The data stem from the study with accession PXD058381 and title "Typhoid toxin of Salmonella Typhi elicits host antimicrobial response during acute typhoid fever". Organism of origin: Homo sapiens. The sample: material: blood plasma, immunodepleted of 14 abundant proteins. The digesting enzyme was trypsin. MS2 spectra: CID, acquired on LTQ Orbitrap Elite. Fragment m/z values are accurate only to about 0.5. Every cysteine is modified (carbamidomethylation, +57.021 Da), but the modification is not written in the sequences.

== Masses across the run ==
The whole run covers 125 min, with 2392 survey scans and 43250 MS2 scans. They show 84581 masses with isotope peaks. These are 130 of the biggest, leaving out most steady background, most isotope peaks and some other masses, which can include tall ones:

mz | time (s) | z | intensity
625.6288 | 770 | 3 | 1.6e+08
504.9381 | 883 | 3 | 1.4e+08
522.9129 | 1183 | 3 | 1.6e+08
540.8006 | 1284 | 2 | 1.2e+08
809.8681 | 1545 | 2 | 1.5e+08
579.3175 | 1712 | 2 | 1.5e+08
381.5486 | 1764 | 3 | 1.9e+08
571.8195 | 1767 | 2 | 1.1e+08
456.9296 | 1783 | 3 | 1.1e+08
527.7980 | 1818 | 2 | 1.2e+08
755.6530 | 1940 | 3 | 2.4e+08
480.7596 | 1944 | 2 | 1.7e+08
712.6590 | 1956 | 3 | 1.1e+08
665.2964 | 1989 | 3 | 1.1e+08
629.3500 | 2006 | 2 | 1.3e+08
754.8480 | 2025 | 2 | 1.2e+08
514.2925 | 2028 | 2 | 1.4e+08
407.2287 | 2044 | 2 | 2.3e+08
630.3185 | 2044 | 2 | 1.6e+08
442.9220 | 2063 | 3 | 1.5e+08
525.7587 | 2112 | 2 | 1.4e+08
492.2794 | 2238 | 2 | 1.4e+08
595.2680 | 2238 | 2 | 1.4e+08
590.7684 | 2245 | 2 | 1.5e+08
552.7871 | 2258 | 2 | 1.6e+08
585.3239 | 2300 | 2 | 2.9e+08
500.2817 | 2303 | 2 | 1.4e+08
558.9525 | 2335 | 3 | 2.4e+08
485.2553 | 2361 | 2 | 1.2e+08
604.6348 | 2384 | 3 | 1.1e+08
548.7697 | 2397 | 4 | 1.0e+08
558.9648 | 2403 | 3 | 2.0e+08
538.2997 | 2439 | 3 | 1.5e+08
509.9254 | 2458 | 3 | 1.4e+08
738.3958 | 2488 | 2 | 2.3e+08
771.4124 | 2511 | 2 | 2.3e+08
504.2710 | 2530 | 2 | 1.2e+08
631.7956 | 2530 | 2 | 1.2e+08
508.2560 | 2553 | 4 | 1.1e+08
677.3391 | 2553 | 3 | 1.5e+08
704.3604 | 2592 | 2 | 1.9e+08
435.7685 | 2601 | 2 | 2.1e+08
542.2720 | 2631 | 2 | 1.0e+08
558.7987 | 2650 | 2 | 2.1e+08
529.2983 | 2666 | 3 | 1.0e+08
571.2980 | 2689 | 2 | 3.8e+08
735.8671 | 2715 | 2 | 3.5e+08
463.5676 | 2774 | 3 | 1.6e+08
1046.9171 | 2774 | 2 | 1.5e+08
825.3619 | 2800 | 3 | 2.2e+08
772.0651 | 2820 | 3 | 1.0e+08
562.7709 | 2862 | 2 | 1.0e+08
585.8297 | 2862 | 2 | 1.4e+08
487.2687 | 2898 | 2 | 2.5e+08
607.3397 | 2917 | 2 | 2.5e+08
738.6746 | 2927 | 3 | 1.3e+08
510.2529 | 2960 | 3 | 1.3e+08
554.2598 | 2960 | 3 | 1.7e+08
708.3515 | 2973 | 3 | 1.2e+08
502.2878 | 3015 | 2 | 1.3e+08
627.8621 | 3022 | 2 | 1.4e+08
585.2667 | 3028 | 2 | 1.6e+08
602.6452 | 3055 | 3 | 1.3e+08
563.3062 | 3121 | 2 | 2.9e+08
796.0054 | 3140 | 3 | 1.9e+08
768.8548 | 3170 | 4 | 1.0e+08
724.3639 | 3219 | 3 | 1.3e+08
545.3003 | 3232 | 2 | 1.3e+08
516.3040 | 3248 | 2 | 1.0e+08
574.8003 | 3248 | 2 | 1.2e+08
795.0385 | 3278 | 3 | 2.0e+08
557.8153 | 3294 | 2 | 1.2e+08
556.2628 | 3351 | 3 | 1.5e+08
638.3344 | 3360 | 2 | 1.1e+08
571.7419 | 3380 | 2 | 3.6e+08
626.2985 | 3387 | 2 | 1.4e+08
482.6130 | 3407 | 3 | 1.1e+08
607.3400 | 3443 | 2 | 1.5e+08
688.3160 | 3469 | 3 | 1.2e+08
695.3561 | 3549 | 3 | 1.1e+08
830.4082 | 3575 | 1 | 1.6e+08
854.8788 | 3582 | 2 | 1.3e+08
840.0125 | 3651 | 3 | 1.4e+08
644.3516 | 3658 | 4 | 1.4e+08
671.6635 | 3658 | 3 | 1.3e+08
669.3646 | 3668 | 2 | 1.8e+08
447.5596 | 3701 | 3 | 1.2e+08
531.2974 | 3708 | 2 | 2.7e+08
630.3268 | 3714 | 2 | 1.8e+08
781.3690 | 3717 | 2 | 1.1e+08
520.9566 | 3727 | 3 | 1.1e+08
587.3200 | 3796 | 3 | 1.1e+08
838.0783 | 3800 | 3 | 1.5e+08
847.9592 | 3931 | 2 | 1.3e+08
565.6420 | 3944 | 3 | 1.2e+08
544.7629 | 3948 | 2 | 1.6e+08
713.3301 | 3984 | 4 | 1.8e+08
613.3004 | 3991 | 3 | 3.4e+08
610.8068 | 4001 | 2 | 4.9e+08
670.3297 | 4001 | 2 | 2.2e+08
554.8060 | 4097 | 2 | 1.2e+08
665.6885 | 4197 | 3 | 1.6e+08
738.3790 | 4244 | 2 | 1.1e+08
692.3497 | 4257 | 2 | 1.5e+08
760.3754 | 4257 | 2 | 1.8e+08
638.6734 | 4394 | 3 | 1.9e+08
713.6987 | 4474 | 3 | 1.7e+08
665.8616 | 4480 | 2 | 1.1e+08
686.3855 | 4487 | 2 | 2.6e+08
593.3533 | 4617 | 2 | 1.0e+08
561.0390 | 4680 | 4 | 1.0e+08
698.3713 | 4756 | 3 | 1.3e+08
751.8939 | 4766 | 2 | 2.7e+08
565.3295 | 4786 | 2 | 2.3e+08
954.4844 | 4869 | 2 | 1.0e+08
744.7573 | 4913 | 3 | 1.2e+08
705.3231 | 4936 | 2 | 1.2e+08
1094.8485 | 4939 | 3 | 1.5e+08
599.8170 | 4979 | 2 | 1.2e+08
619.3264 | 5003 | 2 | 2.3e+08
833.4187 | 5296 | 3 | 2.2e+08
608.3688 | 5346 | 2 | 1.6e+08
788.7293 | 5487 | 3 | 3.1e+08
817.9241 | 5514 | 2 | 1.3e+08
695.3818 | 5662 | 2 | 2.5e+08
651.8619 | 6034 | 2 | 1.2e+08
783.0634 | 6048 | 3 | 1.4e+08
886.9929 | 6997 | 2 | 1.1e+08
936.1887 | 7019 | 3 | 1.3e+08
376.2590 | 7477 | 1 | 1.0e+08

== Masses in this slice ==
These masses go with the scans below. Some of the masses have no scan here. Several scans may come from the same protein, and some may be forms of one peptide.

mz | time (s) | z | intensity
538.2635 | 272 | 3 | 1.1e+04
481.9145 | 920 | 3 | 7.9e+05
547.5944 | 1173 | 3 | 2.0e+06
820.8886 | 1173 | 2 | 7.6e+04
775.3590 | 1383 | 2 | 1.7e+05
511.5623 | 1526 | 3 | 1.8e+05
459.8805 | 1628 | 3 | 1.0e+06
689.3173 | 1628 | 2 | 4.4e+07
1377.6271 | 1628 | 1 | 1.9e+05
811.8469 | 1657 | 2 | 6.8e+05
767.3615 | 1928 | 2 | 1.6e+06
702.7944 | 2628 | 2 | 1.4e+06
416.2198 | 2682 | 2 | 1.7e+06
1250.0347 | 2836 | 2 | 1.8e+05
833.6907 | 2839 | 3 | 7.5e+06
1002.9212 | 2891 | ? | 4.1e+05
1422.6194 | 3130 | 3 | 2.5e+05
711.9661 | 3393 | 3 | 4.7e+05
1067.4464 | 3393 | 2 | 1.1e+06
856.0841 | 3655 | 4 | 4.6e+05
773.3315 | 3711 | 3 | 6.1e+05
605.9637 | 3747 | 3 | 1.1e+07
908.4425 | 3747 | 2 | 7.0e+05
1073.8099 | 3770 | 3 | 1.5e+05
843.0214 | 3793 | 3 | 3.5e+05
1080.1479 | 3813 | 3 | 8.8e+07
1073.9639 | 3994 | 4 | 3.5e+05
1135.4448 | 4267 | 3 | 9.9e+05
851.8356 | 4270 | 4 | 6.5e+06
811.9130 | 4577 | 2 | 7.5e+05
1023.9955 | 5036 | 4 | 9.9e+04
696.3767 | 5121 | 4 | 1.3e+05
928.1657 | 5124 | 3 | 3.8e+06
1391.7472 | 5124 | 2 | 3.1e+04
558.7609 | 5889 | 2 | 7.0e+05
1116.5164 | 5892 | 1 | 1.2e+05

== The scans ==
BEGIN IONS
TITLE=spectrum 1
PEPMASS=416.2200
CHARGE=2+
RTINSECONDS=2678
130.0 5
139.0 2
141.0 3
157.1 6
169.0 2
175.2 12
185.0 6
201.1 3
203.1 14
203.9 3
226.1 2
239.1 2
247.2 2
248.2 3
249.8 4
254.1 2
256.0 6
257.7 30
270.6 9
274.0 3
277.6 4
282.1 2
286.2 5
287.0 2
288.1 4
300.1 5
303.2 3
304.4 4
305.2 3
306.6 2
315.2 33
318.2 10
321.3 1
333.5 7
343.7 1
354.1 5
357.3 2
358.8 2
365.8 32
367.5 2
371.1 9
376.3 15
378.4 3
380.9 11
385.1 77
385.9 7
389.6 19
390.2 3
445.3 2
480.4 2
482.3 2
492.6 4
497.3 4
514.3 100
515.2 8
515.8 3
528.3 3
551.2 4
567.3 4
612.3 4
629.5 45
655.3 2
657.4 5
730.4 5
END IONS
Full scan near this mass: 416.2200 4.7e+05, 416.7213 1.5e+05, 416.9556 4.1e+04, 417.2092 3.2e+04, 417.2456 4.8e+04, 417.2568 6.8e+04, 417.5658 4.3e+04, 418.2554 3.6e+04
Ions assigned: 303.2 = y2; 514.3 = y4; 257.7 = y4++; 629.5 = y5; 315.2 = y5++; 730.4 = y6; 365.8 = y6++; 203.1 = b2; 318.2 = b3; 657.4 = b6; 286.2 = y2-NH3; 612.3 = y5-NH3; 185.0 = b2-H2O; 300.1 = b3-H2O; 175.2 = y1 or a2; 515.2 = y4 isotope
Rank 1: TTDPNKR [confident, 98%]

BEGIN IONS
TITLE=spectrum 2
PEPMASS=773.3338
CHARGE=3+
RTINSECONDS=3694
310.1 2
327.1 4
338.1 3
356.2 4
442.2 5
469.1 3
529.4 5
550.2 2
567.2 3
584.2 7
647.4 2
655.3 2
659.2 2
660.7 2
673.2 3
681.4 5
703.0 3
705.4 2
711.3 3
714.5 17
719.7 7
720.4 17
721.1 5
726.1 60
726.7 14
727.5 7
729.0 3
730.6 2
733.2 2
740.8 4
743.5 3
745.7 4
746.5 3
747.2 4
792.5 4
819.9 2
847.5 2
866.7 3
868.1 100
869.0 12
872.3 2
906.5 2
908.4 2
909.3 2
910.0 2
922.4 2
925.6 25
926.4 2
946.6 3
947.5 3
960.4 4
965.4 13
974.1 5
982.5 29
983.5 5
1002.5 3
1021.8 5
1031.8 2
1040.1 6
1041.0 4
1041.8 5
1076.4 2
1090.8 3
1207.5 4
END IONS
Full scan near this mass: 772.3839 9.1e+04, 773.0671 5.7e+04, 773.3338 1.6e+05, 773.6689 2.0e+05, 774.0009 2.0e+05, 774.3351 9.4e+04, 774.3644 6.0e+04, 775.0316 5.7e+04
Ions assigned: 529.4 = y4; 726.7 = y11++; 868.1 = y14++; 925.6 = y15++; 982.5 = y16++; 1040.1 = y17++; 726.1 = y18+++; 469.1 = b4; 584.2 = b5; 681.4 = b6; 338.1 = b3-NH3; 327.1 = a3; 720.4 = y18-H2O+++ or y18-NH3+++
Rank 1: [+27.9949]-NPDNDPQGPWCYTTDPEKR [doubtful, 35%] or none of these [leaning, 65%]

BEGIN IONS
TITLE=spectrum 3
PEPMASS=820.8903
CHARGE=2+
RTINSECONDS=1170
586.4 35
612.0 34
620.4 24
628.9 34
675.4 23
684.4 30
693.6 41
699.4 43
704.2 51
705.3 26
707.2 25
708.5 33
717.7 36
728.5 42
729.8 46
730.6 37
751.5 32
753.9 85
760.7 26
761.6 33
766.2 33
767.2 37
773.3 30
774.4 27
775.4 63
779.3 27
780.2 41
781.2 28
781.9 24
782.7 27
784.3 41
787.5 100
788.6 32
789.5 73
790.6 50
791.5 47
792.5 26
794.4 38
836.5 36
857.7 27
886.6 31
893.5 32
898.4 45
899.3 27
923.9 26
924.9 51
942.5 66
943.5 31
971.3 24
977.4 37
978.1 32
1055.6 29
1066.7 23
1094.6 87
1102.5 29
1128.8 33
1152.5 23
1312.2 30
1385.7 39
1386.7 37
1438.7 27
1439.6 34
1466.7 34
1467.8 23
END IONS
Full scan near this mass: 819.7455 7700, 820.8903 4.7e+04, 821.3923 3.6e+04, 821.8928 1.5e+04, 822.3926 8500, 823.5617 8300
Ions assigned: 942.5 = y8; 1102.5 = y9; 1385.7 = y11; 693.6 = y11++; 699.4 = b5; 836.5 = b6; 1152.5 = b9; 620.4 = b10++; 1466.7 = b12; 1438.7 = y12-H2O or a12; 943.5 = y8 isotope; 1386.7 = y11 isotope; 1467.8 = b12 isotope
Rank 1: [+27.9949]-RAPWCHTTNSQVR [leaning, 80%] or none of these [doubtful, 20%]

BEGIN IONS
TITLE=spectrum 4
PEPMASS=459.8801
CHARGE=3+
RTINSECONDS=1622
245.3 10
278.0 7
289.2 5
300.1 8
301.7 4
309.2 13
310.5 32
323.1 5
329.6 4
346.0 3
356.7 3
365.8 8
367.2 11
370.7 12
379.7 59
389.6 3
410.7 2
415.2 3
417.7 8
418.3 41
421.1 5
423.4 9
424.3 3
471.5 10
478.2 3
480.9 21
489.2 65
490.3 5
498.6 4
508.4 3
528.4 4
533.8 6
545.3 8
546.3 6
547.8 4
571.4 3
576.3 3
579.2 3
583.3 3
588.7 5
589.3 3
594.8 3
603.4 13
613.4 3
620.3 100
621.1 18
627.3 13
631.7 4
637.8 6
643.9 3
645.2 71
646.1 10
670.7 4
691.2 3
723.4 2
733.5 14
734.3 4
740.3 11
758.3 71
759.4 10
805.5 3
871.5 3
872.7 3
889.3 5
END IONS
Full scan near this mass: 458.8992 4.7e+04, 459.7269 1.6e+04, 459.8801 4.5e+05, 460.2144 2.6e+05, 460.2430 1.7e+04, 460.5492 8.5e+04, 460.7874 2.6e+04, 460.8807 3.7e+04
Ions assigned: 289.2 = y2; 418.3 = y3; 489.2 = y4; 245.3 = y4++; 620.3 = y5; 310.5 = y5++; 733.5 = y6; 367.2 = y6++; 645.2 = b5; 758.3 = b6; 379.7 = b6++; 889.3 = b7; 480.9 = b8++; 545.3 = b9++; 627.3 = b5-H2O; 740.3 = b6-H2O; 370.7 = b6-H2O++; 490.3 = y4 isotope; 621.1 = y5 isotope; 646.1 = b5 isotope; 734.3 = y6 isotope; 759.4 = b6 isotope
Rank 1: EQQCVIMAENR [confident, 99%]

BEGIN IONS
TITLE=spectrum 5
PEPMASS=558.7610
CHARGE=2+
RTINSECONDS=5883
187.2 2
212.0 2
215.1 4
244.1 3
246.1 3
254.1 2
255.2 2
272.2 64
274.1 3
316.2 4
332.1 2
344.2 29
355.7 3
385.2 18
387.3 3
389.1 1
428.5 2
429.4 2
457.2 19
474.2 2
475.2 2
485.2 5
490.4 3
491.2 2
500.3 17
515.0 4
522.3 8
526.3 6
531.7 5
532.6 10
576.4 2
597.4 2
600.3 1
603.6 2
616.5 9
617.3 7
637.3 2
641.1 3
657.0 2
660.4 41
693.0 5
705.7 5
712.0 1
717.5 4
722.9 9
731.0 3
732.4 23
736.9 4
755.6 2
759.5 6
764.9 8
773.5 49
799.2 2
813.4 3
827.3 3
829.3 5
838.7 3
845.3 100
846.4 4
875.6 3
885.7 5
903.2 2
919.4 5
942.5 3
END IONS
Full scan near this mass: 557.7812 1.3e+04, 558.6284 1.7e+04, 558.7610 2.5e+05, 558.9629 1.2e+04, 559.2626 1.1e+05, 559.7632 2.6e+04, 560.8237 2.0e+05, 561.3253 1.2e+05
Ions assigned: 272.2 = y2; 385.2 = y3; 500.3 = y4; 660.4 = y5; 773.5 = y6; 387.3 = y6++; 215.1 = b1; 344.2 = b2; 457.2 = b3; 617.3 = b4; 732.4 = b5; 845.3 = b6; 942.5 = b7; 827.3 = b6-H2O; 187.2 = a1; 316.2 = a2; 846.4 = b6 isotope
Rank 1: [+27.9949]-WELCDIPR [fairly confident, 90%]

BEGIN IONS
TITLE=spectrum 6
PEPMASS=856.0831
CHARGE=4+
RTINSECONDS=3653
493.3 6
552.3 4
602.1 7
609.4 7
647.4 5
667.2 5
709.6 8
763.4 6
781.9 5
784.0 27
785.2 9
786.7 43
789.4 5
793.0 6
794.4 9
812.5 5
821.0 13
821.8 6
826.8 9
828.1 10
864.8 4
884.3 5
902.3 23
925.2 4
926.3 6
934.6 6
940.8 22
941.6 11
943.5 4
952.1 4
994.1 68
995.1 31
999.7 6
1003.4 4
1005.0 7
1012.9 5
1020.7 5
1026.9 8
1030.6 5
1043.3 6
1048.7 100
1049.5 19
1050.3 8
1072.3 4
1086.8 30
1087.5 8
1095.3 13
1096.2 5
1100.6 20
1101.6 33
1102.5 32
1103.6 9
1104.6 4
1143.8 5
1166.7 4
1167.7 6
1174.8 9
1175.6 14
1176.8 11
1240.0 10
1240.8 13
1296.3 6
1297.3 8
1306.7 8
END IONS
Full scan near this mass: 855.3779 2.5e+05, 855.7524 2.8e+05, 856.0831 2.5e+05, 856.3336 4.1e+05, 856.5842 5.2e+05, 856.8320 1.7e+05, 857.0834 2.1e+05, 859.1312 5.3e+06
Ions assigned: 647.4 = y6; 1095.3 = y18++; 784.0 = y19+++; 940.8 = y23+++; 994.1 = y24+++; 1048.7 = y25+++; 602.1 = b4; 943.5 = b7; 1072.3 = b8; 1175.6 = y19++ or b18-H2O++; 1240.0 = y20++ or b19-H2O++
Rank 1: YDYCDILECEEECM[+15.9949]HCSGEN[+0.9840]YDGKISK [leaning, 65%] or YDYCDILECEEECM[+15.9949]HCSGENYDGKISK as its M+1 isotope [doubtful, 20%]

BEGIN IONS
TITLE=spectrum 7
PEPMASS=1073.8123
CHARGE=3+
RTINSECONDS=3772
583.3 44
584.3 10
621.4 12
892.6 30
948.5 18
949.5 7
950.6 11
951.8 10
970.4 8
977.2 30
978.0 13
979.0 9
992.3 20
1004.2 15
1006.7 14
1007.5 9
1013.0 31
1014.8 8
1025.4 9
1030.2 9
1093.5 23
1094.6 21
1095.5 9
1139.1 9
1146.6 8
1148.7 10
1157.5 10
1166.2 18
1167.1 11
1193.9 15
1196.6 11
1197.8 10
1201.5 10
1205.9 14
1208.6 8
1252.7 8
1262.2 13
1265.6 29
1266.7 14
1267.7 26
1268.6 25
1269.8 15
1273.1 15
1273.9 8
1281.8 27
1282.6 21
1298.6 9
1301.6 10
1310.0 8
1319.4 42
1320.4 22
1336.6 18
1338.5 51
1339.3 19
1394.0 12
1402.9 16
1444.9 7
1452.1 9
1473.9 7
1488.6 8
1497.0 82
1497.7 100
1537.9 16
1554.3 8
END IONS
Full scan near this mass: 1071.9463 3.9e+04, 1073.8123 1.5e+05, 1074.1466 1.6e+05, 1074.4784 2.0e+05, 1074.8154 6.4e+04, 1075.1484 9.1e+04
Ions assigned: 583.3 = y4; 892.6 = y7; 1093.5 = y10; 1208.6 = y11; 1265.6 = y12; 948.5 = y18++; 977.2 = y19++; 1166.2 = y23++; 1201.5 = y24++; 1281.8 = y25++; 1338.5 = y26++; 1402.9 = y27++; 1497.0 = y29++; 1196.6 = b11; 1267.7 = b12; 1319.4 = b27++; 1006.7 = y9 or b20++; 584.3 = y4 isotope; 1266.7 = y12 isotope; 1268.6 = b12 isotope
Rank 1: VQSTELCAGHLAGGTD[-18.0106]SCQGDSGGPLVCFEK [tentative, 45%] or VQSTELCAGHLAGGT[-18.0106]DSCQGDSGGPLVCFEK [doubtful, 25%] or VQSTELCAGHLAGGTDS[-18.0106]CQGDSGGPLVCFEK [doubtful, 20%] or none of these [doubtful, 10%]

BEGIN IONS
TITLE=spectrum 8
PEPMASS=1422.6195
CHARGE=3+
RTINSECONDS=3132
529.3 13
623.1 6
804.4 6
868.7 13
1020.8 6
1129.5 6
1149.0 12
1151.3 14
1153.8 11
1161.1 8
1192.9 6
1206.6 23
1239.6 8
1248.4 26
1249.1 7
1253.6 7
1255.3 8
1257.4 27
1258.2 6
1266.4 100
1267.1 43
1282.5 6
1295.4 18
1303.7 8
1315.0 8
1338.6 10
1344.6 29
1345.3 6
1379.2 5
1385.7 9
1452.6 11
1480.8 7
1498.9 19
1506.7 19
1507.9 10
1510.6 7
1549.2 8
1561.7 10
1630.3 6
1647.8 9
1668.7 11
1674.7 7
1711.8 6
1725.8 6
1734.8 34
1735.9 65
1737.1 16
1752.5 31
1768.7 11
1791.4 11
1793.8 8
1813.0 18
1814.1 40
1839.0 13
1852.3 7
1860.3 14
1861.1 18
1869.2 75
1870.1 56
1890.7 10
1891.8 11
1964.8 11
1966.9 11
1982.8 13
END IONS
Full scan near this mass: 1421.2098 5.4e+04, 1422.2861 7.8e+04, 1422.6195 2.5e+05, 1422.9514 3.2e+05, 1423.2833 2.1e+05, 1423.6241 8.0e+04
Ions assigned: 529.3 = y4; 1452.6 = y11; 1735.9 = y14; 868.7 = y14++; 1964.8 = y16; 1385.7 = y22++; 1255.3 = y31+++; 1344.6 = y34+++; 1253.6 = b12; 1266.4 = b22++; 1315.0 = b23++; 1379.2 = b24++; 1549.2 = b27++; 1869.2 = b32++; 1982.8 = b34++; 1647.8 = y27-H2O++; 623.1 = b6-H2O; 1752.5 = b30-H2O++; 1860.3 = b32-H2O++; 1151.3 = b20++ or y9-H2O; 1338.6 = y10-NH3 or y34-H2O+++
Rank 1: FSPATHPSEGLEENYCRNPDNDPQ[+0.9840]GPWCYTTDPEKR [tentative, 50%] or FSPATHPSEGLEENYCRNPDNDPQGPWCYTTDPEKR as its M+1 isotope [doubtful, 20%] or FSPATHPSEGLEENYCRNPDN[+0.9840]DPQGPWCYTTDPEKR [doubtful, 15%] or none of these [doubtful, 15%]

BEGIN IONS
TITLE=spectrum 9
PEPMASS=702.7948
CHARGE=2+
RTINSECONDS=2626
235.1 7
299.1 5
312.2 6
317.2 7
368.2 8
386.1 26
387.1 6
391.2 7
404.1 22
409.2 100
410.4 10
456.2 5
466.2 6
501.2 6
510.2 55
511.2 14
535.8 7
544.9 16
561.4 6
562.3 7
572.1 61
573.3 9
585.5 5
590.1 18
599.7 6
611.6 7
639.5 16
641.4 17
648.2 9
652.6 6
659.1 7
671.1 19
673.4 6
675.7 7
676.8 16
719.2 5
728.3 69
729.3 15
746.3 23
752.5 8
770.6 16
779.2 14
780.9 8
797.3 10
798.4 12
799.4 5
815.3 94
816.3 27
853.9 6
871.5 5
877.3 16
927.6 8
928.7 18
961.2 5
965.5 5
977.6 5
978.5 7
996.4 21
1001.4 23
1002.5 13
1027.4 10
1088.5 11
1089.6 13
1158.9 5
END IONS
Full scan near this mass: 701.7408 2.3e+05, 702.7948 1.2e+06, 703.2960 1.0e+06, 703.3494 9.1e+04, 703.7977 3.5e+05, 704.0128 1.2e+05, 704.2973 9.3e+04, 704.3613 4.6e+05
Ions assigned: 312.2 = y2; 409.2 = y3; 510.2 = y4; 641.4 = y5; 728.3 = y6; 815.3 = y7; 1001.4 = y8; 501.2 = y8++; 1088.5 = y9; 544.9 = y9++; 404.1 = b3; 590.1 = b4; 996.4 = b8; 391.2 = y3-H2O; 797.3 = y7-H2O; 798.4 = y7-NH3; 299.1 = b2-H2O; 386.1 = b3-H2O; 572.1 = b4-H2O; 659.1 = b5-H2O; 746.3 = b6-H2O; 877.3 = b7-H2O; 562.3 = a4; 410.4 = y3 isotope; 511.2 = y4 isotope; 573.3 = b4-H2O isotope; 729.3 = y6 isotope; 799.4 = y7-NH3 isotope; 816.3 = y7 isotope; 1002.5 = y8 isotope
Rank 1: [+27.9949]-CQSWSSMTPHR [fairly confident, 90%]

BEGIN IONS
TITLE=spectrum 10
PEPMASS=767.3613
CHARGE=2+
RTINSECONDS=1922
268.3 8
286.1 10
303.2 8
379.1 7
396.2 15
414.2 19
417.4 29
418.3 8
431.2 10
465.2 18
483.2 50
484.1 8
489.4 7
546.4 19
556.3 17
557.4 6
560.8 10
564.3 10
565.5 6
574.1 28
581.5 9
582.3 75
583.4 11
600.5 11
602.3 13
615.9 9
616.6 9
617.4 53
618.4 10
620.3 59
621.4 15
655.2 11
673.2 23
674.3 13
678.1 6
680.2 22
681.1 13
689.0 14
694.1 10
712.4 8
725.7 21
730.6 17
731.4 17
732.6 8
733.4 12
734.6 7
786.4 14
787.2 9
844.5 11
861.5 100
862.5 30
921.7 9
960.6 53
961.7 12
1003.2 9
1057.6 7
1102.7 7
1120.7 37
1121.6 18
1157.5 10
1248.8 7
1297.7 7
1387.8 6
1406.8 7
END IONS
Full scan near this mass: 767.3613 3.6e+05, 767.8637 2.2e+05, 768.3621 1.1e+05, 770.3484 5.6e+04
Ions assigned: 303.2 = y2; 417.4 = y3; 546.4 = y4; 617.4 = y5; 861.5 = y7; 431.2 = y7++; 960.6 = y8; 1120.7 = y9; 560.8 = y9++; 1248.8 = y10; 689.0 = y11++; 286.1 = b2; 414.2 = b3; 574.1 = b4; 673.2 = b5; 786.4 = b6; 1387.8 = b11; 844.5 = y7-NH3; 1102.7 = y9-H2O; 268.3 = b2-H2O; 396.2 = b3-H2O; 556.3 = b4-H2O; 655.2 = b5-H2O; 418.3 = y3 isotope; 557.4 = b4-H2O isotope; 618.4 = y5 isotope; 674.3 = b5 isotope; 787.2 = b6 isotope; 862.5 = y7 isotope; 961.7 = y8 isotope; 1121.6 = y9 isotope
Rank 1: [+27.9949]-EQQCVIMAENRK [fairly confident, 85%] or none of these [doubtful, 15%]

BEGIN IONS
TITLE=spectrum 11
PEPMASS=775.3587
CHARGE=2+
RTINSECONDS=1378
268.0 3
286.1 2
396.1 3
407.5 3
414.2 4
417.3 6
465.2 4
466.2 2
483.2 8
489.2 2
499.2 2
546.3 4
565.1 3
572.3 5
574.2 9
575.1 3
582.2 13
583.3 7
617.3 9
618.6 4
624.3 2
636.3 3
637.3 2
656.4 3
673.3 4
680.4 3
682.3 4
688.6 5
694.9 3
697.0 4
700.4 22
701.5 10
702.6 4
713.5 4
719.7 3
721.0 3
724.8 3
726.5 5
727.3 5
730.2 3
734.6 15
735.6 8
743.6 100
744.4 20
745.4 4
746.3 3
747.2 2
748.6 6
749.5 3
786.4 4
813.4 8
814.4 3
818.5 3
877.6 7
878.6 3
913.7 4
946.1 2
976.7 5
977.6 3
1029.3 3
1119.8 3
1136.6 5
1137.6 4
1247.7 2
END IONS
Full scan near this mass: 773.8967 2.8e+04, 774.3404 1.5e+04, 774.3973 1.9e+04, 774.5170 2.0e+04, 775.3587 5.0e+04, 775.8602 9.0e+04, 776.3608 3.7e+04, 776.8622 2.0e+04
Against scan 10, this peptide measures about 15.99 Da heavier. Shared peaks include scan 10's b2, b3, b4, b5, b6, y3 and y5. Moved by the same mass: scan 10's y7 to 877.6, y9 to 1136.6.
Ions assigned: 417.3 = y3; 617.3 = y5; 877.6 = y7; 1136.6 = y9; 286.1 = b2; 414.2 = b3; 574.2 = b4; 673.3 = b5; 786.4 = b6; 268.0 = b2-H2O; 396.1 = b3-H2O; 575.1 = b4 isotope; 878.6 = y7 isotope; 1137.6 = y9 isotope
Rank 1: [+27.9949]-EQQCVIM[+15.9949]AENRK [fairly confident, 85%] or none of these [doubtful, 15%]

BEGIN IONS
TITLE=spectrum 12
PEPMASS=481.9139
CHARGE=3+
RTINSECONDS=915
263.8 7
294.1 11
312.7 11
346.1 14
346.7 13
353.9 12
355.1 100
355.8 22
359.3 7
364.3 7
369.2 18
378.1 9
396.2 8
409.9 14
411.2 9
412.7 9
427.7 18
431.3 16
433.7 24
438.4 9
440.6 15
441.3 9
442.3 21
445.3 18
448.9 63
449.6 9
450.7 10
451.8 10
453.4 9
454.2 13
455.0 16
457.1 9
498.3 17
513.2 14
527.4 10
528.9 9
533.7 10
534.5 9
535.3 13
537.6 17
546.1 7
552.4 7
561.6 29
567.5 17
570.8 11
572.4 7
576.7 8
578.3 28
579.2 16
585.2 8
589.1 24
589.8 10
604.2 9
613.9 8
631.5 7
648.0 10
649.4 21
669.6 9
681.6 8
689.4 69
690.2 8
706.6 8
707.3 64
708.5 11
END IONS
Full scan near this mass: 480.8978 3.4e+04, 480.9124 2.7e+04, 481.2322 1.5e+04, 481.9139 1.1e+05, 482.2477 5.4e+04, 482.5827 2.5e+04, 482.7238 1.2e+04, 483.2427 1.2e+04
Ions assigned: 578.3 = y5; 707.3 = y6; 445.3 = y8++; 312.7 = b7++; 433.7 = b9++; 613.9 = b12++; 689.4 = y6-H2O; 498.3 = b5 or b10++; 649.4 = b13++ or y13-H2O++; 690.2 = y6-H2O isotope; 708.5 = y6 isotope
Rank 1: KQLGAGS[-18.0106]IEECAAK [leaning, 75%] or none of these [doubtful, 25%]

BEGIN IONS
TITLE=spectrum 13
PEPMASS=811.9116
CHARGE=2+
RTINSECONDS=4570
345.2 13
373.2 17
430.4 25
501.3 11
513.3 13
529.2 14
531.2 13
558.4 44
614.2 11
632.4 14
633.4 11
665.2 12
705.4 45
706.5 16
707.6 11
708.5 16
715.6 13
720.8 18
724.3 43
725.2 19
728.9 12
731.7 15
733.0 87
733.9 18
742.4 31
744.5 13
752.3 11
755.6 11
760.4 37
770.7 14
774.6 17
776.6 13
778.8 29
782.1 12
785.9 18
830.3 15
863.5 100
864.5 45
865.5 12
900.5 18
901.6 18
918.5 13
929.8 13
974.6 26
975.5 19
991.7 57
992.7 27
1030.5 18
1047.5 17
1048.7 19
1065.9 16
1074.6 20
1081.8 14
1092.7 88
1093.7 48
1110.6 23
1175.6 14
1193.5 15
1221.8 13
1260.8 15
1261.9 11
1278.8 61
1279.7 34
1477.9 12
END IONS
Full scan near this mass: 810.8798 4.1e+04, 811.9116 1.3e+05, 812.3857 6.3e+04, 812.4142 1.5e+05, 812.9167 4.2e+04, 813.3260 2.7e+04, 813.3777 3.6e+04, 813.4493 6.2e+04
Ions assigned: 373.2 = y3; 430.4 = y4; 501.3 = y5; 558.4 = y6; 705.4 = y7; 863.5 = y9; 991.7 = y10; 1092.7 = y11; 1221.8 = y12; 1278.8 = y13; 733.0 = y14++; 345.2 = b3; 531.2 = b5; 632.4 = b6; 760.4 = b7; 918.5 = b9; 1193.5 = b12; 974.6 = y10-NH3; 1260.8 = y13-H2O; 513.3 = b5-H2O; 742.4 = b7-H2O; 900.5 = b9-H2O; 1047.5 = b10-H2O; 1175.6 = b12-H2O; 706.5 = y7 isotope; 864.5 = y9 isotope; 975.5 = y10-NH3 isotope; 992.7 = y10 isotope; 1093.7 = y11 isotope; 1261.9 = y13-H2O isotope; 1279.7 = y13 isotope
Rank 1: TGWGETQGTFGAGLLK [confident, 99%]

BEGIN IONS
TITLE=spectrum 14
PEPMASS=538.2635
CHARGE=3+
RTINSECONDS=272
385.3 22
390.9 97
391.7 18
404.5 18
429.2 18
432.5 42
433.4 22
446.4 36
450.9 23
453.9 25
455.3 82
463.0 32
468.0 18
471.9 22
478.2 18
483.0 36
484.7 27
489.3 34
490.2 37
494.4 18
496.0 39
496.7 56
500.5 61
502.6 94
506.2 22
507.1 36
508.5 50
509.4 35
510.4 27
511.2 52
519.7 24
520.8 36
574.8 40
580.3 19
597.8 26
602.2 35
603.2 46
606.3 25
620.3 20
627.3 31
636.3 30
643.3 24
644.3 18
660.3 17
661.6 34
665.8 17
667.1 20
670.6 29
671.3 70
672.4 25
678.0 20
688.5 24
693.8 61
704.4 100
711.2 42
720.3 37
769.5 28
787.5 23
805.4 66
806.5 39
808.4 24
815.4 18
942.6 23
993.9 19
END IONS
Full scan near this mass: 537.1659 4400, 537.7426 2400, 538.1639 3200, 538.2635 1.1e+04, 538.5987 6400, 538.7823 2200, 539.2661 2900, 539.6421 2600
Ions assigned: 489.3 = y4; 603.2 = y5; 704.4 = y6; 805.4 = y7; 471.9 = y8++; 693.8 = y11++; 511.2 = b4; 671.3 = b5; 808.4 = b6; 455.3 = b7++; 606.3 = b10++; 643.3 = a5; 404.5 = b6++ or b10+++; 672.4 = b5 isotope; 806.5 = y7 isotope
Rank 1: RAPWCHTTNSQVR [confident, 99%]

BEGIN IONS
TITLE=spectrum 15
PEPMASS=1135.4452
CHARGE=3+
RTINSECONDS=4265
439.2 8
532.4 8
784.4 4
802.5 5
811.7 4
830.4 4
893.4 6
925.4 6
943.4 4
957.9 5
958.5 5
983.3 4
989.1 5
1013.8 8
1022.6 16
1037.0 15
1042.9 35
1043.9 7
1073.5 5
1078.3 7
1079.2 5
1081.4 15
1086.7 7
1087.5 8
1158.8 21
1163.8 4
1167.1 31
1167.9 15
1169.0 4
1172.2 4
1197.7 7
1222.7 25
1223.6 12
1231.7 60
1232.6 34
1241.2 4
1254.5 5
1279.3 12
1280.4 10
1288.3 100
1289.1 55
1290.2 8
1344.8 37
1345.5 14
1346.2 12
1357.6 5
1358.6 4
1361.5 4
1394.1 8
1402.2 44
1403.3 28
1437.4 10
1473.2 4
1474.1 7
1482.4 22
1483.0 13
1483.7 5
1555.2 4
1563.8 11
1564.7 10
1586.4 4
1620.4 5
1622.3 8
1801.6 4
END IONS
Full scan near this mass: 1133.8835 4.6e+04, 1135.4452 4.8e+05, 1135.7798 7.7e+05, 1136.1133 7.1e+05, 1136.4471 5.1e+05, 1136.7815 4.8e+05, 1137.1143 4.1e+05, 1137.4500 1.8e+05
Ions assigned: 532.4 = y5; 1197.7 = y11; 1357.6 = y12; 893.4 = y15++; 957.9 = y16++; 1022.6 = y17++; 1167.1 = y19++; 1231.7 = y20++; 1288.3 = y21++; 1344.8 = y22++; 1402.2 = y23++; 1482.4 = y24++; 1563.8 = y25++; 1042.9 = y25+++; 830.4 = b6; 943.4 = b7; 1361.5 = b10; 1241.2 = b19++; 1437.4 = b22++; 1586.4 = b25++; 1222.7 = y20-H2O++; 1279.3 = y21-H2O++; 1473.2 = y24-H2O++; 925.4 = b7-H2O; 1358.6 = y12 isotope
Rank 1: YDYCDILECEEECMHCSGENYDGKISK [confident, 99%]

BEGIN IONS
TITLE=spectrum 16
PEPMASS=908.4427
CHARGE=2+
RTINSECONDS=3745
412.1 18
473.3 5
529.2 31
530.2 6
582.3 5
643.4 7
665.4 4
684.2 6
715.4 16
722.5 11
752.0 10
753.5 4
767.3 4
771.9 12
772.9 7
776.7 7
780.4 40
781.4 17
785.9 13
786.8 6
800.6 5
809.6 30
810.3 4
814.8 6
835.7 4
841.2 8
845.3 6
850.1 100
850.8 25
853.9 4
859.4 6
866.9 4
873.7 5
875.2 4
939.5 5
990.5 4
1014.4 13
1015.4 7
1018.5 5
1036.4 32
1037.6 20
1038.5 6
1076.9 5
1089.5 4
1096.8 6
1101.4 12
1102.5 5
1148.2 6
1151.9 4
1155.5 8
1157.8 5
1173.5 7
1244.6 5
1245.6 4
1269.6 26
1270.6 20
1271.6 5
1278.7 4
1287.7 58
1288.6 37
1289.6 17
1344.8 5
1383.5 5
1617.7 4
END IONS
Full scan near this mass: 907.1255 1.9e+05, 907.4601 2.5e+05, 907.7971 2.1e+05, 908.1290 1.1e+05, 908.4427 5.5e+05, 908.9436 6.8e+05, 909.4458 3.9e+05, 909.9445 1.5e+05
Ions assigned: 529.2 = y4; 715.4 = y5; 939.5 = y7; 1036.4 = y8; 1173.5 = y9; 1244.6 = y10; 1617.7 = y14; 809.6 = y14++; 473.3 = b5; 643.4 = b7; 780.4 = b8; 1014.4 = b10; 1101.4 = b11; 1287.7 = b12; 785.9 = b14++; 1018.5 = y8-H2O; 1155.5 = y9-H2O; 771.9 = y13-H2O++; 859.4 = b9-H2O; 1269.6 = b12-H2O; 850.1 = b15++ or y15-H2O++; 530.2 = y4 isotope; 781.4 = b8 isotope; 1015.4 = b10 isotope; 1102.5 = b11 isotope; 1245.6 = y10 isotope; 1270.6 = b12-H2O isotope; 1288.6 = b12 isotope
Rank 1: VVGGCVAHPHSWPWQV [confident, 99%]

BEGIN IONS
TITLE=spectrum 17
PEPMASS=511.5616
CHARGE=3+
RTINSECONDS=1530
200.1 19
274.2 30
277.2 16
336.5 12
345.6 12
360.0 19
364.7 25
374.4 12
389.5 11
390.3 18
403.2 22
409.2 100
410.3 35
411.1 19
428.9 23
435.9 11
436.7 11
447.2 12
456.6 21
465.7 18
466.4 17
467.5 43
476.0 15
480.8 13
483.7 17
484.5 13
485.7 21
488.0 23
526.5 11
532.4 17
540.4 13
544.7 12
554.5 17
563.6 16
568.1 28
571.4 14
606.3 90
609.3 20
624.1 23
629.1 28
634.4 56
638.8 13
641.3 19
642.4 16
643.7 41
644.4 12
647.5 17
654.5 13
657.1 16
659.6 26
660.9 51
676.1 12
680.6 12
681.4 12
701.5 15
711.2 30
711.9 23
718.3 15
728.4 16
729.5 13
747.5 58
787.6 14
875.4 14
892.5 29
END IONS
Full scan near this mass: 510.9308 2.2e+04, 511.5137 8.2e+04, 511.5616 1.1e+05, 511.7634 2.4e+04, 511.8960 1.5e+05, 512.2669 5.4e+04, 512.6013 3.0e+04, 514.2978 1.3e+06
Ions assigned: 409.2 = y3; 641.3 = y5; 728.4 = y6; 364.7 = y6++; 544.7 = y9++; 718.3 = b5; 403.2 = b6++; 410.3 = y3 isotope
Rank 1: K[+27.9949]CQSWSSMTPHR [tentative, 45%] or [+27.9949]-KCQSWSSMTPHR [doubtful, 30%] or none of these [doubtful, 25%]

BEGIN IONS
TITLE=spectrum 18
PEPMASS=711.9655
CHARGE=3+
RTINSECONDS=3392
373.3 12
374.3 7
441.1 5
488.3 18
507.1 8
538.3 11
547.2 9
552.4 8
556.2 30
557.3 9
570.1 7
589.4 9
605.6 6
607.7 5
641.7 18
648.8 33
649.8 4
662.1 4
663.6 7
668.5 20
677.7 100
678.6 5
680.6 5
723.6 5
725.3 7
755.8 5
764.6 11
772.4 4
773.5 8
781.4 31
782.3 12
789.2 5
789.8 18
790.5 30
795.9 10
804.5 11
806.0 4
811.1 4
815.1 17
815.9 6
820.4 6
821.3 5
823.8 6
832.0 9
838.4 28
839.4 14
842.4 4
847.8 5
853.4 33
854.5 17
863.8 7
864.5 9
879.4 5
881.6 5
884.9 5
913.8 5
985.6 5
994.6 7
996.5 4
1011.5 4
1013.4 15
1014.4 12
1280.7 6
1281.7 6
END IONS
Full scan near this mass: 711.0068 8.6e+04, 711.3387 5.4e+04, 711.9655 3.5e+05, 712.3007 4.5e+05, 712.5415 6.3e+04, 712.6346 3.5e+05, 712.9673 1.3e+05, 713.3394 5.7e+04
Ions assigned: 373.3 = y3; 488.3 = y4; 589.4 = y5; 853.4 = y7; 1013.4 = y8; 648.8 = y10++; 677.7 = y11++; 789.8 = y13++; 441.1 = b4; 556.2 = b5; 781.4 = b7; 838.4 = b8; 641.7 = b11++; 773.5 = b13++; 994.6 = b17++; 996.5 = y8-NH3; 668.5 = y11-H2O++; 538.3 = b5-H2O; 820.4 = b8-H2O; 552.4 = b10-H2O++; 764.6 = b13-H2O++; 815.1 = b14-H2O++; 985.6 = b17-H2O++; 557.3 = b5 isotope; 782.3 = b7 isotope; 839.4 = b8 isotope; 854.5 = y7 isotope
Rank 1: NPDNDPQGPWCYTTDPEK [confident, 99%]

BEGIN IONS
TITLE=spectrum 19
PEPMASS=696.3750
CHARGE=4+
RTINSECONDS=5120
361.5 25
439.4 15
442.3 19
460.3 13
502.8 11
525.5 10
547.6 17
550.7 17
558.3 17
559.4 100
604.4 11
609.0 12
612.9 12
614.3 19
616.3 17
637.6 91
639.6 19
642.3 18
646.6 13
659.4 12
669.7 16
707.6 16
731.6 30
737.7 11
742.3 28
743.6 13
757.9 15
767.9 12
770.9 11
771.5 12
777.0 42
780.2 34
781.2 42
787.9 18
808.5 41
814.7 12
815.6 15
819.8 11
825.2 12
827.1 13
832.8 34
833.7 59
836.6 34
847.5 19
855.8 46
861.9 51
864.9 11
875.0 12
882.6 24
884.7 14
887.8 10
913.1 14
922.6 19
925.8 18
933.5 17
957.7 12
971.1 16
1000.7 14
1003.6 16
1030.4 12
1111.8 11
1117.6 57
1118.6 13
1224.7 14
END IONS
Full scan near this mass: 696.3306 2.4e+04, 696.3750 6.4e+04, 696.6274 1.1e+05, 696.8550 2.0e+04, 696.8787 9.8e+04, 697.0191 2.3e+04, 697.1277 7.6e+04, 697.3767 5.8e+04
Ions assigned: 460.3 = y4; 559.4 = y5; 933.5 = y8; 1117.6 = y10; 731.6 = y13++; 780.2 = y14++; 832.8 = y23+++; 861.9 = y24+++; 1111.8 = b11; 1224.7 = b12; 777.0 = b15++; 833.7 = b16++; 925.8 = b18++; 442.3 = y4-H2O; 1003.6 = y9-NH3; 836.6 = y7 or y15++; 884.7 = b9 or y25-H2O+++; 1118.6 = y10 isotope
Rank 1: LSSPAVITDKVIPACLPSPNYVVADR [confident, 99%]

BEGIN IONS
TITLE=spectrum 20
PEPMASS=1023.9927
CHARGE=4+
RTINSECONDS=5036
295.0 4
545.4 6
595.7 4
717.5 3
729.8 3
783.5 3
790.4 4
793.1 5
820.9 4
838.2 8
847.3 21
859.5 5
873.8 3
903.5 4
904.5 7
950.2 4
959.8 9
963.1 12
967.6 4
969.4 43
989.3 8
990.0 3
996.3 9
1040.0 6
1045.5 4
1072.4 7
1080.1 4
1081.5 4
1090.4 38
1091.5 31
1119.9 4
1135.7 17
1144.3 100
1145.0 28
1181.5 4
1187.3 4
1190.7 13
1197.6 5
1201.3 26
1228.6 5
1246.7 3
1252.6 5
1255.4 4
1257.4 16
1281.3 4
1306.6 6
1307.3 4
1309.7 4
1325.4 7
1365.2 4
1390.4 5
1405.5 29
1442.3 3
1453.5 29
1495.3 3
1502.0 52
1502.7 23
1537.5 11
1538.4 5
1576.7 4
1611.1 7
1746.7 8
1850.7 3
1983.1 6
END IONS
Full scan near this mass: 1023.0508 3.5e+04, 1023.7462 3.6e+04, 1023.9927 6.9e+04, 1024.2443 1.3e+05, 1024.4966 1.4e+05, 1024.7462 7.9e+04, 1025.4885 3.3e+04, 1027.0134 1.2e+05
Ions assigned: 1746.7 = y15; 873.8 = y15++; 1201.3 = y21++; 1405.5 = y25++; 969.4 = y26+++; 1502.0 = y27++; 1537.5 = y28++; 1983.1 = y37++; 1090.4 = b11; 790.4 = b16++; 847.3 = b17++; 1135.7 = y20-H2O++; 1072.4 = b11-H2O; 838.2 = b17-H2O++; 996.3 = y27-NH3+++ or y27-H2O+++; 1144.3 = y20++ or y32+++; 1257.4 = b25-H2O++ or y22++; 1091.5 = b11 isotope
Rank 1: KCSGTEASVVAPPPVVLLPDVETPSEEDCMFGNGKGYR [fairly confident, 90%]

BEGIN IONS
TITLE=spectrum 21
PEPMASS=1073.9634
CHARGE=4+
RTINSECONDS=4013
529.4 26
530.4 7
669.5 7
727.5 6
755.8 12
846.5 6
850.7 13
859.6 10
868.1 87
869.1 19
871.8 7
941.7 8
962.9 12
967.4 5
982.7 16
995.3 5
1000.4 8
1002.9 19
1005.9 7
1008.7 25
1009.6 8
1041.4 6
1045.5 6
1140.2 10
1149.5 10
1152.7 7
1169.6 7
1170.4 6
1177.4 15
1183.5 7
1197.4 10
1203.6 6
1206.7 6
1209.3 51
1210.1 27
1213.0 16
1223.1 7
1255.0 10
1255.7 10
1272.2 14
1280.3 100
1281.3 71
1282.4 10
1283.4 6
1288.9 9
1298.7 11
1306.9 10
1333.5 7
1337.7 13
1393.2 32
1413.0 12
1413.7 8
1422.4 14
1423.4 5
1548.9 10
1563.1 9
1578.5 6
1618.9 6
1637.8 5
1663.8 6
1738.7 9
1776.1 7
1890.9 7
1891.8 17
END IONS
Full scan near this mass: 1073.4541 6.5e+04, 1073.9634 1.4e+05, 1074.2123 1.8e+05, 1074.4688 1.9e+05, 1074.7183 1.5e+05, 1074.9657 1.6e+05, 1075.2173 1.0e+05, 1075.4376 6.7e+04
Ions assigned: 529.4 = y4; 846.5 = y7; 1169.6 = y9; 1637.8 = y13; 868.1 = y14++; 1209.3 = y30+++; 1255.0 = y31+++; 669.5 = b6; 1152.7 = b11; 1002.9 = b17++; 1280.3 = b22++; 1563.1 = b27++; 1255.7 = b32+++; 727.5 = y6-H2O; 1337.7 = y10-H2O; 1618.9 = y26-H2O++; 982.7 = y16++ or b9; 530.4 = y4 isotope; 1170.4 = y9 isotope
Rank 1: [+27.9949]-FSPATHPSEGLEENYCRNPDNDPQGPWCYTTDPEKR [doubtful, 25%] or FS[+27.9949]PATHPSEGLEENYCRNPDNDPQGPWCYTTDPEKR [doubtful, 10%] or none of these [leaning, 65%]

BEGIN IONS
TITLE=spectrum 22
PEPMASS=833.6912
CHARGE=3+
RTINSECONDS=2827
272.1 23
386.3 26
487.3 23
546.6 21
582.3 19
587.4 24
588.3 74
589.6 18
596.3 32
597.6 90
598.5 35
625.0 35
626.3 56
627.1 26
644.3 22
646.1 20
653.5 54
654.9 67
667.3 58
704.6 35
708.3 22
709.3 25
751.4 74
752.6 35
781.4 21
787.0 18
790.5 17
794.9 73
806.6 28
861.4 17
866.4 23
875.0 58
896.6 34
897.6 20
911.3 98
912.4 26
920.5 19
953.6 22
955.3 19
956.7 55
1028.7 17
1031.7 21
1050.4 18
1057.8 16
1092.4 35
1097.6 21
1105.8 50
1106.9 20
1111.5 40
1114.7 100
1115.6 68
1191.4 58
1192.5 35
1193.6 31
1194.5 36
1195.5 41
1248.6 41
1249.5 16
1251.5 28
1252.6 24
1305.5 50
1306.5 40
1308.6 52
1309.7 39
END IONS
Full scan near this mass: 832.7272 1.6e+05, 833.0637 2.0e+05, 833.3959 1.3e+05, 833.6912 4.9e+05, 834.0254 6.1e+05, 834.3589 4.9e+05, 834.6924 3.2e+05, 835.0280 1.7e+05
Ions assigned: 272.1 = y2; 386.3 = y3; 487.3 = y4; 588.3 = y5; 751.4 = y6; 911.3 = y7; 1097.6 = y8; 1194.5 = y9; 1251.5 = y10; 626.3 = y10++; 1308.6 = y11; 654.9 = y11++; 704.6 = y12++; 790.5 = y14++; 896.6 = y16++; 953.6 = y17++; 1031.7 = y18++; 1111.5 = y19++; 708.3 = b5; 920.5 = b7; 1092.4 = b9; 546.6 = b9++; 1191.4 = b10; 596.3 = b10++; 1248.6 = b11; 625.0 = b11++; 1305.5 = b12; 653.5 = b12++; 794.9 = b14++; 875.0 = b15++; 956.7 = b16++; 1057.8 = b18++; 1114.7 = b19++; 781.4 = y14-H2O++; 587.4 = b10-H2O++; 644.3 = b12-H2O++; 752.6 = y6 isotope; 912.4 = y7 isotope; 1192.5 = b10 isotope; 1249.5 = b11 isotope; 1252.6 = y10 isotope; 1306.5 = b12 isotope; 1309.7 = y11 isotope
Rank 1: NYCRNPDGDVGGPWCYTTNPR [confident, 99%]

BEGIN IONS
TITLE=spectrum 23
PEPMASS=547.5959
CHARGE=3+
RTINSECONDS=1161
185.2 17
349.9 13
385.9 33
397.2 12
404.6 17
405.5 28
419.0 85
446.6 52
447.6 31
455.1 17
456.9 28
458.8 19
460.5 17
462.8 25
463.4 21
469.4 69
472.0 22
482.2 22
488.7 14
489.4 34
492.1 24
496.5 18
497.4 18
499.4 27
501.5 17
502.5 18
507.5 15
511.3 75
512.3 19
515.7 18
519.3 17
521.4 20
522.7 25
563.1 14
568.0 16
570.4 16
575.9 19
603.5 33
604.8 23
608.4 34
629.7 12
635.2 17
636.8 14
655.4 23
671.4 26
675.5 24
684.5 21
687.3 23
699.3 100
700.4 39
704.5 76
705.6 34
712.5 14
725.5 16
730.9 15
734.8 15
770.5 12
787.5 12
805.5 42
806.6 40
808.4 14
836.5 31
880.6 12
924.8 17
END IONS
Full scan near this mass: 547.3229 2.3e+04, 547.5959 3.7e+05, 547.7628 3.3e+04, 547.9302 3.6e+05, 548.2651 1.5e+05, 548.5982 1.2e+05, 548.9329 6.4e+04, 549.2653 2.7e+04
Relative to scan 14, the neutral mass is about 28.00 Da heavier. The peaks in common include scan 14's y4, y5, y6, y7 and y8++. Moved by the same mass, divided by the ion's charge: scan 14's b5 to 699.3, b6 to 836.5, b7++ to 469.4.
Ions assigned: 489.4 = y4; 603.5 = y5; 704.5 = y6; 805.5 = y7; 472.0 = y8++; 185.2 = b1; 699.3 = b5; 836.5 = b6; 419.0 = b6++; 469.4 = b7++; 568.0 = b9-H2O++; 675.5 = b11-H2O++; 462.8 = y8-H2O++ or y11+++; 684.5 = b11++ or y11-H2O++; 700.4 = b5 isotope; 705.6 = y6 isotope
Rank 1: [+27.9949]-RAPWCHTTNSQVR [leaning, 75%] or none of these [doubtful, 25%]

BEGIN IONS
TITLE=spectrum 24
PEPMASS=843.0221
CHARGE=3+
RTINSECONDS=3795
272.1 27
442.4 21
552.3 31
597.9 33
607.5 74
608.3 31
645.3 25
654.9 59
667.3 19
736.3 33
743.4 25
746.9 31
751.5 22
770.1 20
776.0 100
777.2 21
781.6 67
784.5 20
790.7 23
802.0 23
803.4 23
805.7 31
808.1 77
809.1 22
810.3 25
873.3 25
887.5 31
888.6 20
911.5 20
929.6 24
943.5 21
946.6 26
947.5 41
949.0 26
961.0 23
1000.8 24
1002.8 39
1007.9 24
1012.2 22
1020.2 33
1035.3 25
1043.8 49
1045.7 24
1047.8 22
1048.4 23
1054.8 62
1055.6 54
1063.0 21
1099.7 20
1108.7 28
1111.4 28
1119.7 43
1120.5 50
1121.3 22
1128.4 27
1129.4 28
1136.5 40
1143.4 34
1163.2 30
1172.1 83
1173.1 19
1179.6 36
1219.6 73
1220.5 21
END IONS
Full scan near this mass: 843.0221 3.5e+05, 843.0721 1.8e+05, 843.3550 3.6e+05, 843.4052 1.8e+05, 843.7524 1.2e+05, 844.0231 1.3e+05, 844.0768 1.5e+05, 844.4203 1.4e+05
Ions assigned: 272.1 = y2; 751.5 = y6; 911.5 = y7; 597.9 = y9++; 654.9 = y11++; 790.7 = y14++; 1111.4 = y19++; 736.3 = b5; 1120.5 = b9; 1219.6 = b10; 667.3 = b12++; 1128.4 = b19++; 1012.2 = b17-H2O++; 1121.3 = b9 isotope; 1220.5 = b10 isotope
Rank 1: [+27.9949]-NYCRNPDGDVGGPWCYTTNPR [doubtful, 35%] or none of these [leaning, 65%]

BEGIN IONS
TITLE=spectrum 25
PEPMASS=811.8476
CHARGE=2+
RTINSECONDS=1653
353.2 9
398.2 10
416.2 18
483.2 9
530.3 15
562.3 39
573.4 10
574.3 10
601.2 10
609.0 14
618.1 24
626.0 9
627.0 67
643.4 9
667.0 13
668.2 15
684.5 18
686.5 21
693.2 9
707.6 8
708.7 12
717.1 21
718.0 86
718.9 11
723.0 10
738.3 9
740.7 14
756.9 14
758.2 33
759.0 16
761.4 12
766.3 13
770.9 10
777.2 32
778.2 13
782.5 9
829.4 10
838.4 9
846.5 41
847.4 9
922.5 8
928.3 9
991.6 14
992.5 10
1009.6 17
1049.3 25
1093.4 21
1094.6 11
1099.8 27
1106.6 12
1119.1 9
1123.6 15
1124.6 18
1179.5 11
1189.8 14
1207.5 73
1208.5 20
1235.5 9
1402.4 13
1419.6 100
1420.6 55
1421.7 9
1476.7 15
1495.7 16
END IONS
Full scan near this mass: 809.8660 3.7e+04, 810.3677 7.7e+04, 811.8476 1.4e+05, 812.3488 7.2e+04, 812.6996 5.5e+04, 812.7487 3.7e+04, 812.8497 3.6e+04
Ions assigned: 416.2 = y4; 530.3 = y5; 686.5 = y6; 846.5 = y7; 1009.6 = y8; 1123.6 = y9; 562.3 = y9++; 627.0 = y10++; 684.5 = y11++; 777.2 = b6; 1093.4 = b8; 1207.5 = b9; 1419.6 = b11; 1476.7 = b12; 398.2 = y4-H2O; 829.4 = y7-NH3; 1106.6 = y9-NH3; 1235.5 = y10-NH3; 353.2 = b3-H2O; 483.2 = b4-NH3; 778.2 = b6 isotope; 847.4 = y7 isotope; 1208.5 = b9 isotope; 1420.6 = b11 isotope
Rank 1: [+27.9949]-NLDENYCRNPDGK [fairly confident, 90%]

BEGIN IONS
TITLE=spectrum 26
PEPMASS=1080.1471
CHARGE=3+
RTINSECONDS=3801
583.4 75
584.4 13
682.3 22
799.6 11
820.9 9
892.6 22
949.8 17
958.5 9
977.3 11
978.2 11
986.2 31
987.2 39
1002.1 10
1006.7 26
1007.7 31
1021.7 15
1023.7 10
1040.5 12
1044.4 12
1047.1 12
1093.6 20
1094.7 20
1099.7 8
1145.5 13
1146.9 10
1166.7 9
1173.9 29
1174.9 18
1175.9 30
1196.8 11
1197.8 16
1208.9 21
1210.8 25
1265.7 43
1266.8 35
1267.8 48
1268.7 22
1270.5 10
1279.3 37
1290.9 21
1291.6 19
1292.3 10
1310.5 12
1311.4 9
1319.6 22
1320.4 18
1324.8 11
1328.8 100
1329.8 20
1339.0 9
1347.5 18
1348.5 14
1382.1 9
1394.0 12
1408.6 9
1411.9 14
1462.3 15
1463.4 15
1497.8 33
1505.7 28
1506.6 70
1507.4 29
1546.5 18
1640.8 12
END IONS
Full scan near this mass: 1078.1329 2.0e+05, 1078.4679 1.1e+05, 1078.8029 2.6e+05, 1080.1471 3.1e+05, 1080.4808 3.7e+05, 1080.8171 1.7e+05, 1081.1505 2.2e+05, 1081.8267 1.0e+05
Ions assigned: 583.4 = y4; 682.3 = y5; 892.6 = y7; 1006.7 = y9; 1093.6 = y10; 1265.7 = y12; 1640.8 = y15; 820.9 = y15++; 986.2 = y19++; 1021.7 = y20++; 1146.9 = y22++; 1210.8 = y24++; 1290.9 = y25++; 1347.5 = y26++; 1411.9 = y27++; 1462.3 = y28++; 1505.7 = y29++; 1197.8 = b11; 1145.5 = b23++; 1279.3 = b26++; 1328.8 = b27++; 1408.6 = b28++; 584.4 = y4 isotope; 1266.8 = y12 isotope
Rank 1: VQ[+0.9840]STELCAGHLAGGTDSCQGDSGGPLVCFEK [doubtful, 35%] or VQSTELCAGHLAGGTDSCQGDSGGPLVCFEK as its M+1 isotope [doubtful, 35%] or VQSTELCAGHLAGGTDSCQ[+0.9840]GDSGGPLVCFEK [doubtful, 5%] or none of these [doubtful, 25%]

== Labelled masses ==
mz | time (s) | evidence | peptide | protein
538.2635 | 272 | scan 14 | RAPWCHTTNSQVR | PLG
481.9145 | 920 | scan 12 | KQLGAGS[-18.0106]IEECAAK (uncertain) | PLG, if the peptide is right
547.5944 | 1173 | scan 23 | [+27.9949]-RAPWCHTTNSQVR (uncertain) | PLG, if the peptide is right
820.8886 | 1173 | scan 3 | [+27.9949]-RAPWCHTTNSQVR (uncertain) | PLG, if the peptide is right
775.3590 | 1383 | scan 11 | [+27.9949]-EQQCVIM[+15.9949]AENRK | PLG (or a close relative)
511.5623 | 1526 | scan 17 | K[+27.9949]CQSWSSMTPHR (only a guess) | PLG, if the peptide is right
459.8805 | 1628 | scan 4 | EQQCVIMAENR | PLG (or a close relative)
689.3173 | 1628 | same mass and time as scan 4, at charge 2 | EQQCVIMAENR | PLG (or a close relative)
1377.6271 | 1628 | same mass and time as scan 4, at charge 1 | EQQCVIMAENR | PLG (or a close relative)
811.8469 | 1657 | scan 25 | [+27.9949]-NLDENYCRNPDGK | PLG
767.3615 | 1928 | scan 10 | [+27.9949]-EQQCVIMAENRK | PLG (or a close relative)
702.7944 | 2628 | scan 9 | [+27.9949]-CQSWSSMTPHR | PLG (or a close relative)
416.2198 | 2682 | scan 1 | TTDPNKR | PLG
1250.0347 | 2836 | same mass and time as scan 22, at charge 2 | NYCRNPDGDVGGPWCYTTNPR | PLG
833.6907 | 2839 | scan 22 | NYCRNPDGDVGGPWCYTTNPR | PLG
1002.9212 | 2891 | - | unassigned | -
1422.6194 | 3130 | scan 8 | FSPATHPSEGLEENYCRNPDNDPQ[+0.9840]GPWCYTTDPEKR (modification uncertain) | PLG
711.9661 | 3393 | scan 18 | NPDNDPQGPWCYTTDPEK | PLG
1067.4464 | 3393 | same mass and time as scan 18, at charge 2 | NPDNDPQGPWCYTTDPEK | PLG
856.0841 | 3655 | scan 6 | YDYCDILECEEECM[+15.9949]HCSGEN[+0.9840]YDGKISK (uncertain) | PLG
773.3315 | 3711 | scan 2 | [+27.9949]-NPDNDPQGPWCYTTDPEKR (only a guess) | PLG, if the peptide is right
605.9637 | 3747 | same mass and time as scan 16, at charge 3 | VVGGCVAHPHSWPWQV | PLG
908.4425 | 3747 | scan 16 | VVGGCVAHPHSWPWQV | PLG
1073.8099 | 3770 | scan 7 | VQSTELCAGHLAGGTD[-18.0106]SCQGDSGGPLVCFEK (site uncertain) | PLG
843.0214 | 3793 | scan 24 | [+27.9949]-NYCRNPDGDVGGPWCYTTNPR (only a guess) | PLG, if the peptide is right
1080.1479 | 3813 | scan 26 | VQ[+0.9840]STELCAGHLAGGTDSCQGDSGGPLVCFEK (only a guess) | PLG, if the peptide is right
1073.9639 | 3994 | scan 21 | [+27.9949]-FSPATHPSEGLEENYCRNPDNDPQGPWCYTTDPEKR (only a guess) | PLG, if the peptide is right
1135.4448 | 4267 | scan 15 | YDYCDILECEEECMHCSGENYDGKISK | PLG
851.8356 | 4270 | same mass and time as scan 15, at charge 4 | YDYCDILECEEECMHCSGENYDGKISK | PLG
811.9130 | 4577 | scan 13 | TGWGETQGTFGAGLLK | PLG
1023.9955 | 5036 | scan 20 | KCSGTEASVVAPPPVVLLPDVETPSEEDCMFGNGKGYR | PLG
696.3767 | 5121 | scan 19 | LSSPAVITDKVIPACLPSPNYVVADR | PLG
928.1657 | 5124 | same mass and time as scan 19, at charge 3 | LSSPAVITDKVIPACLPSPNYVVADR | PLG
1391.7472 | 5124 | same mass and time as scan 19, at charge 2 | LSSPAVITDKVIPACLPSPNYVVADR | PLG
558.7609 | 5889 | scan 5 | [+27.9949]-WELCDIPR | PLG
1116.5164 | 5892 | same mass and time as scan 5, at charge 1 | [+27.9949]-WELCDIPR | PLG

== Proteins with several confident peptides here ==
- Scans 1, 4, 5, 6, 7, 8, 9, 10, 11, 13, 14, 15, 16, 18, 19, 20, 22 and 25: 16 peptides of Plasminogen (PLG, P00747). These scans cover residues 70-81, 137-199, 247-261, 318-343, 398-408, 453-490, 529-549, 581-596, 671-696, 702-717 and 739-769 of its 810 residues. 3 of the peptides could also come from a close relative. Scans 2, 3, 12, 17, 21, 23, 24 and 26 may belong here too.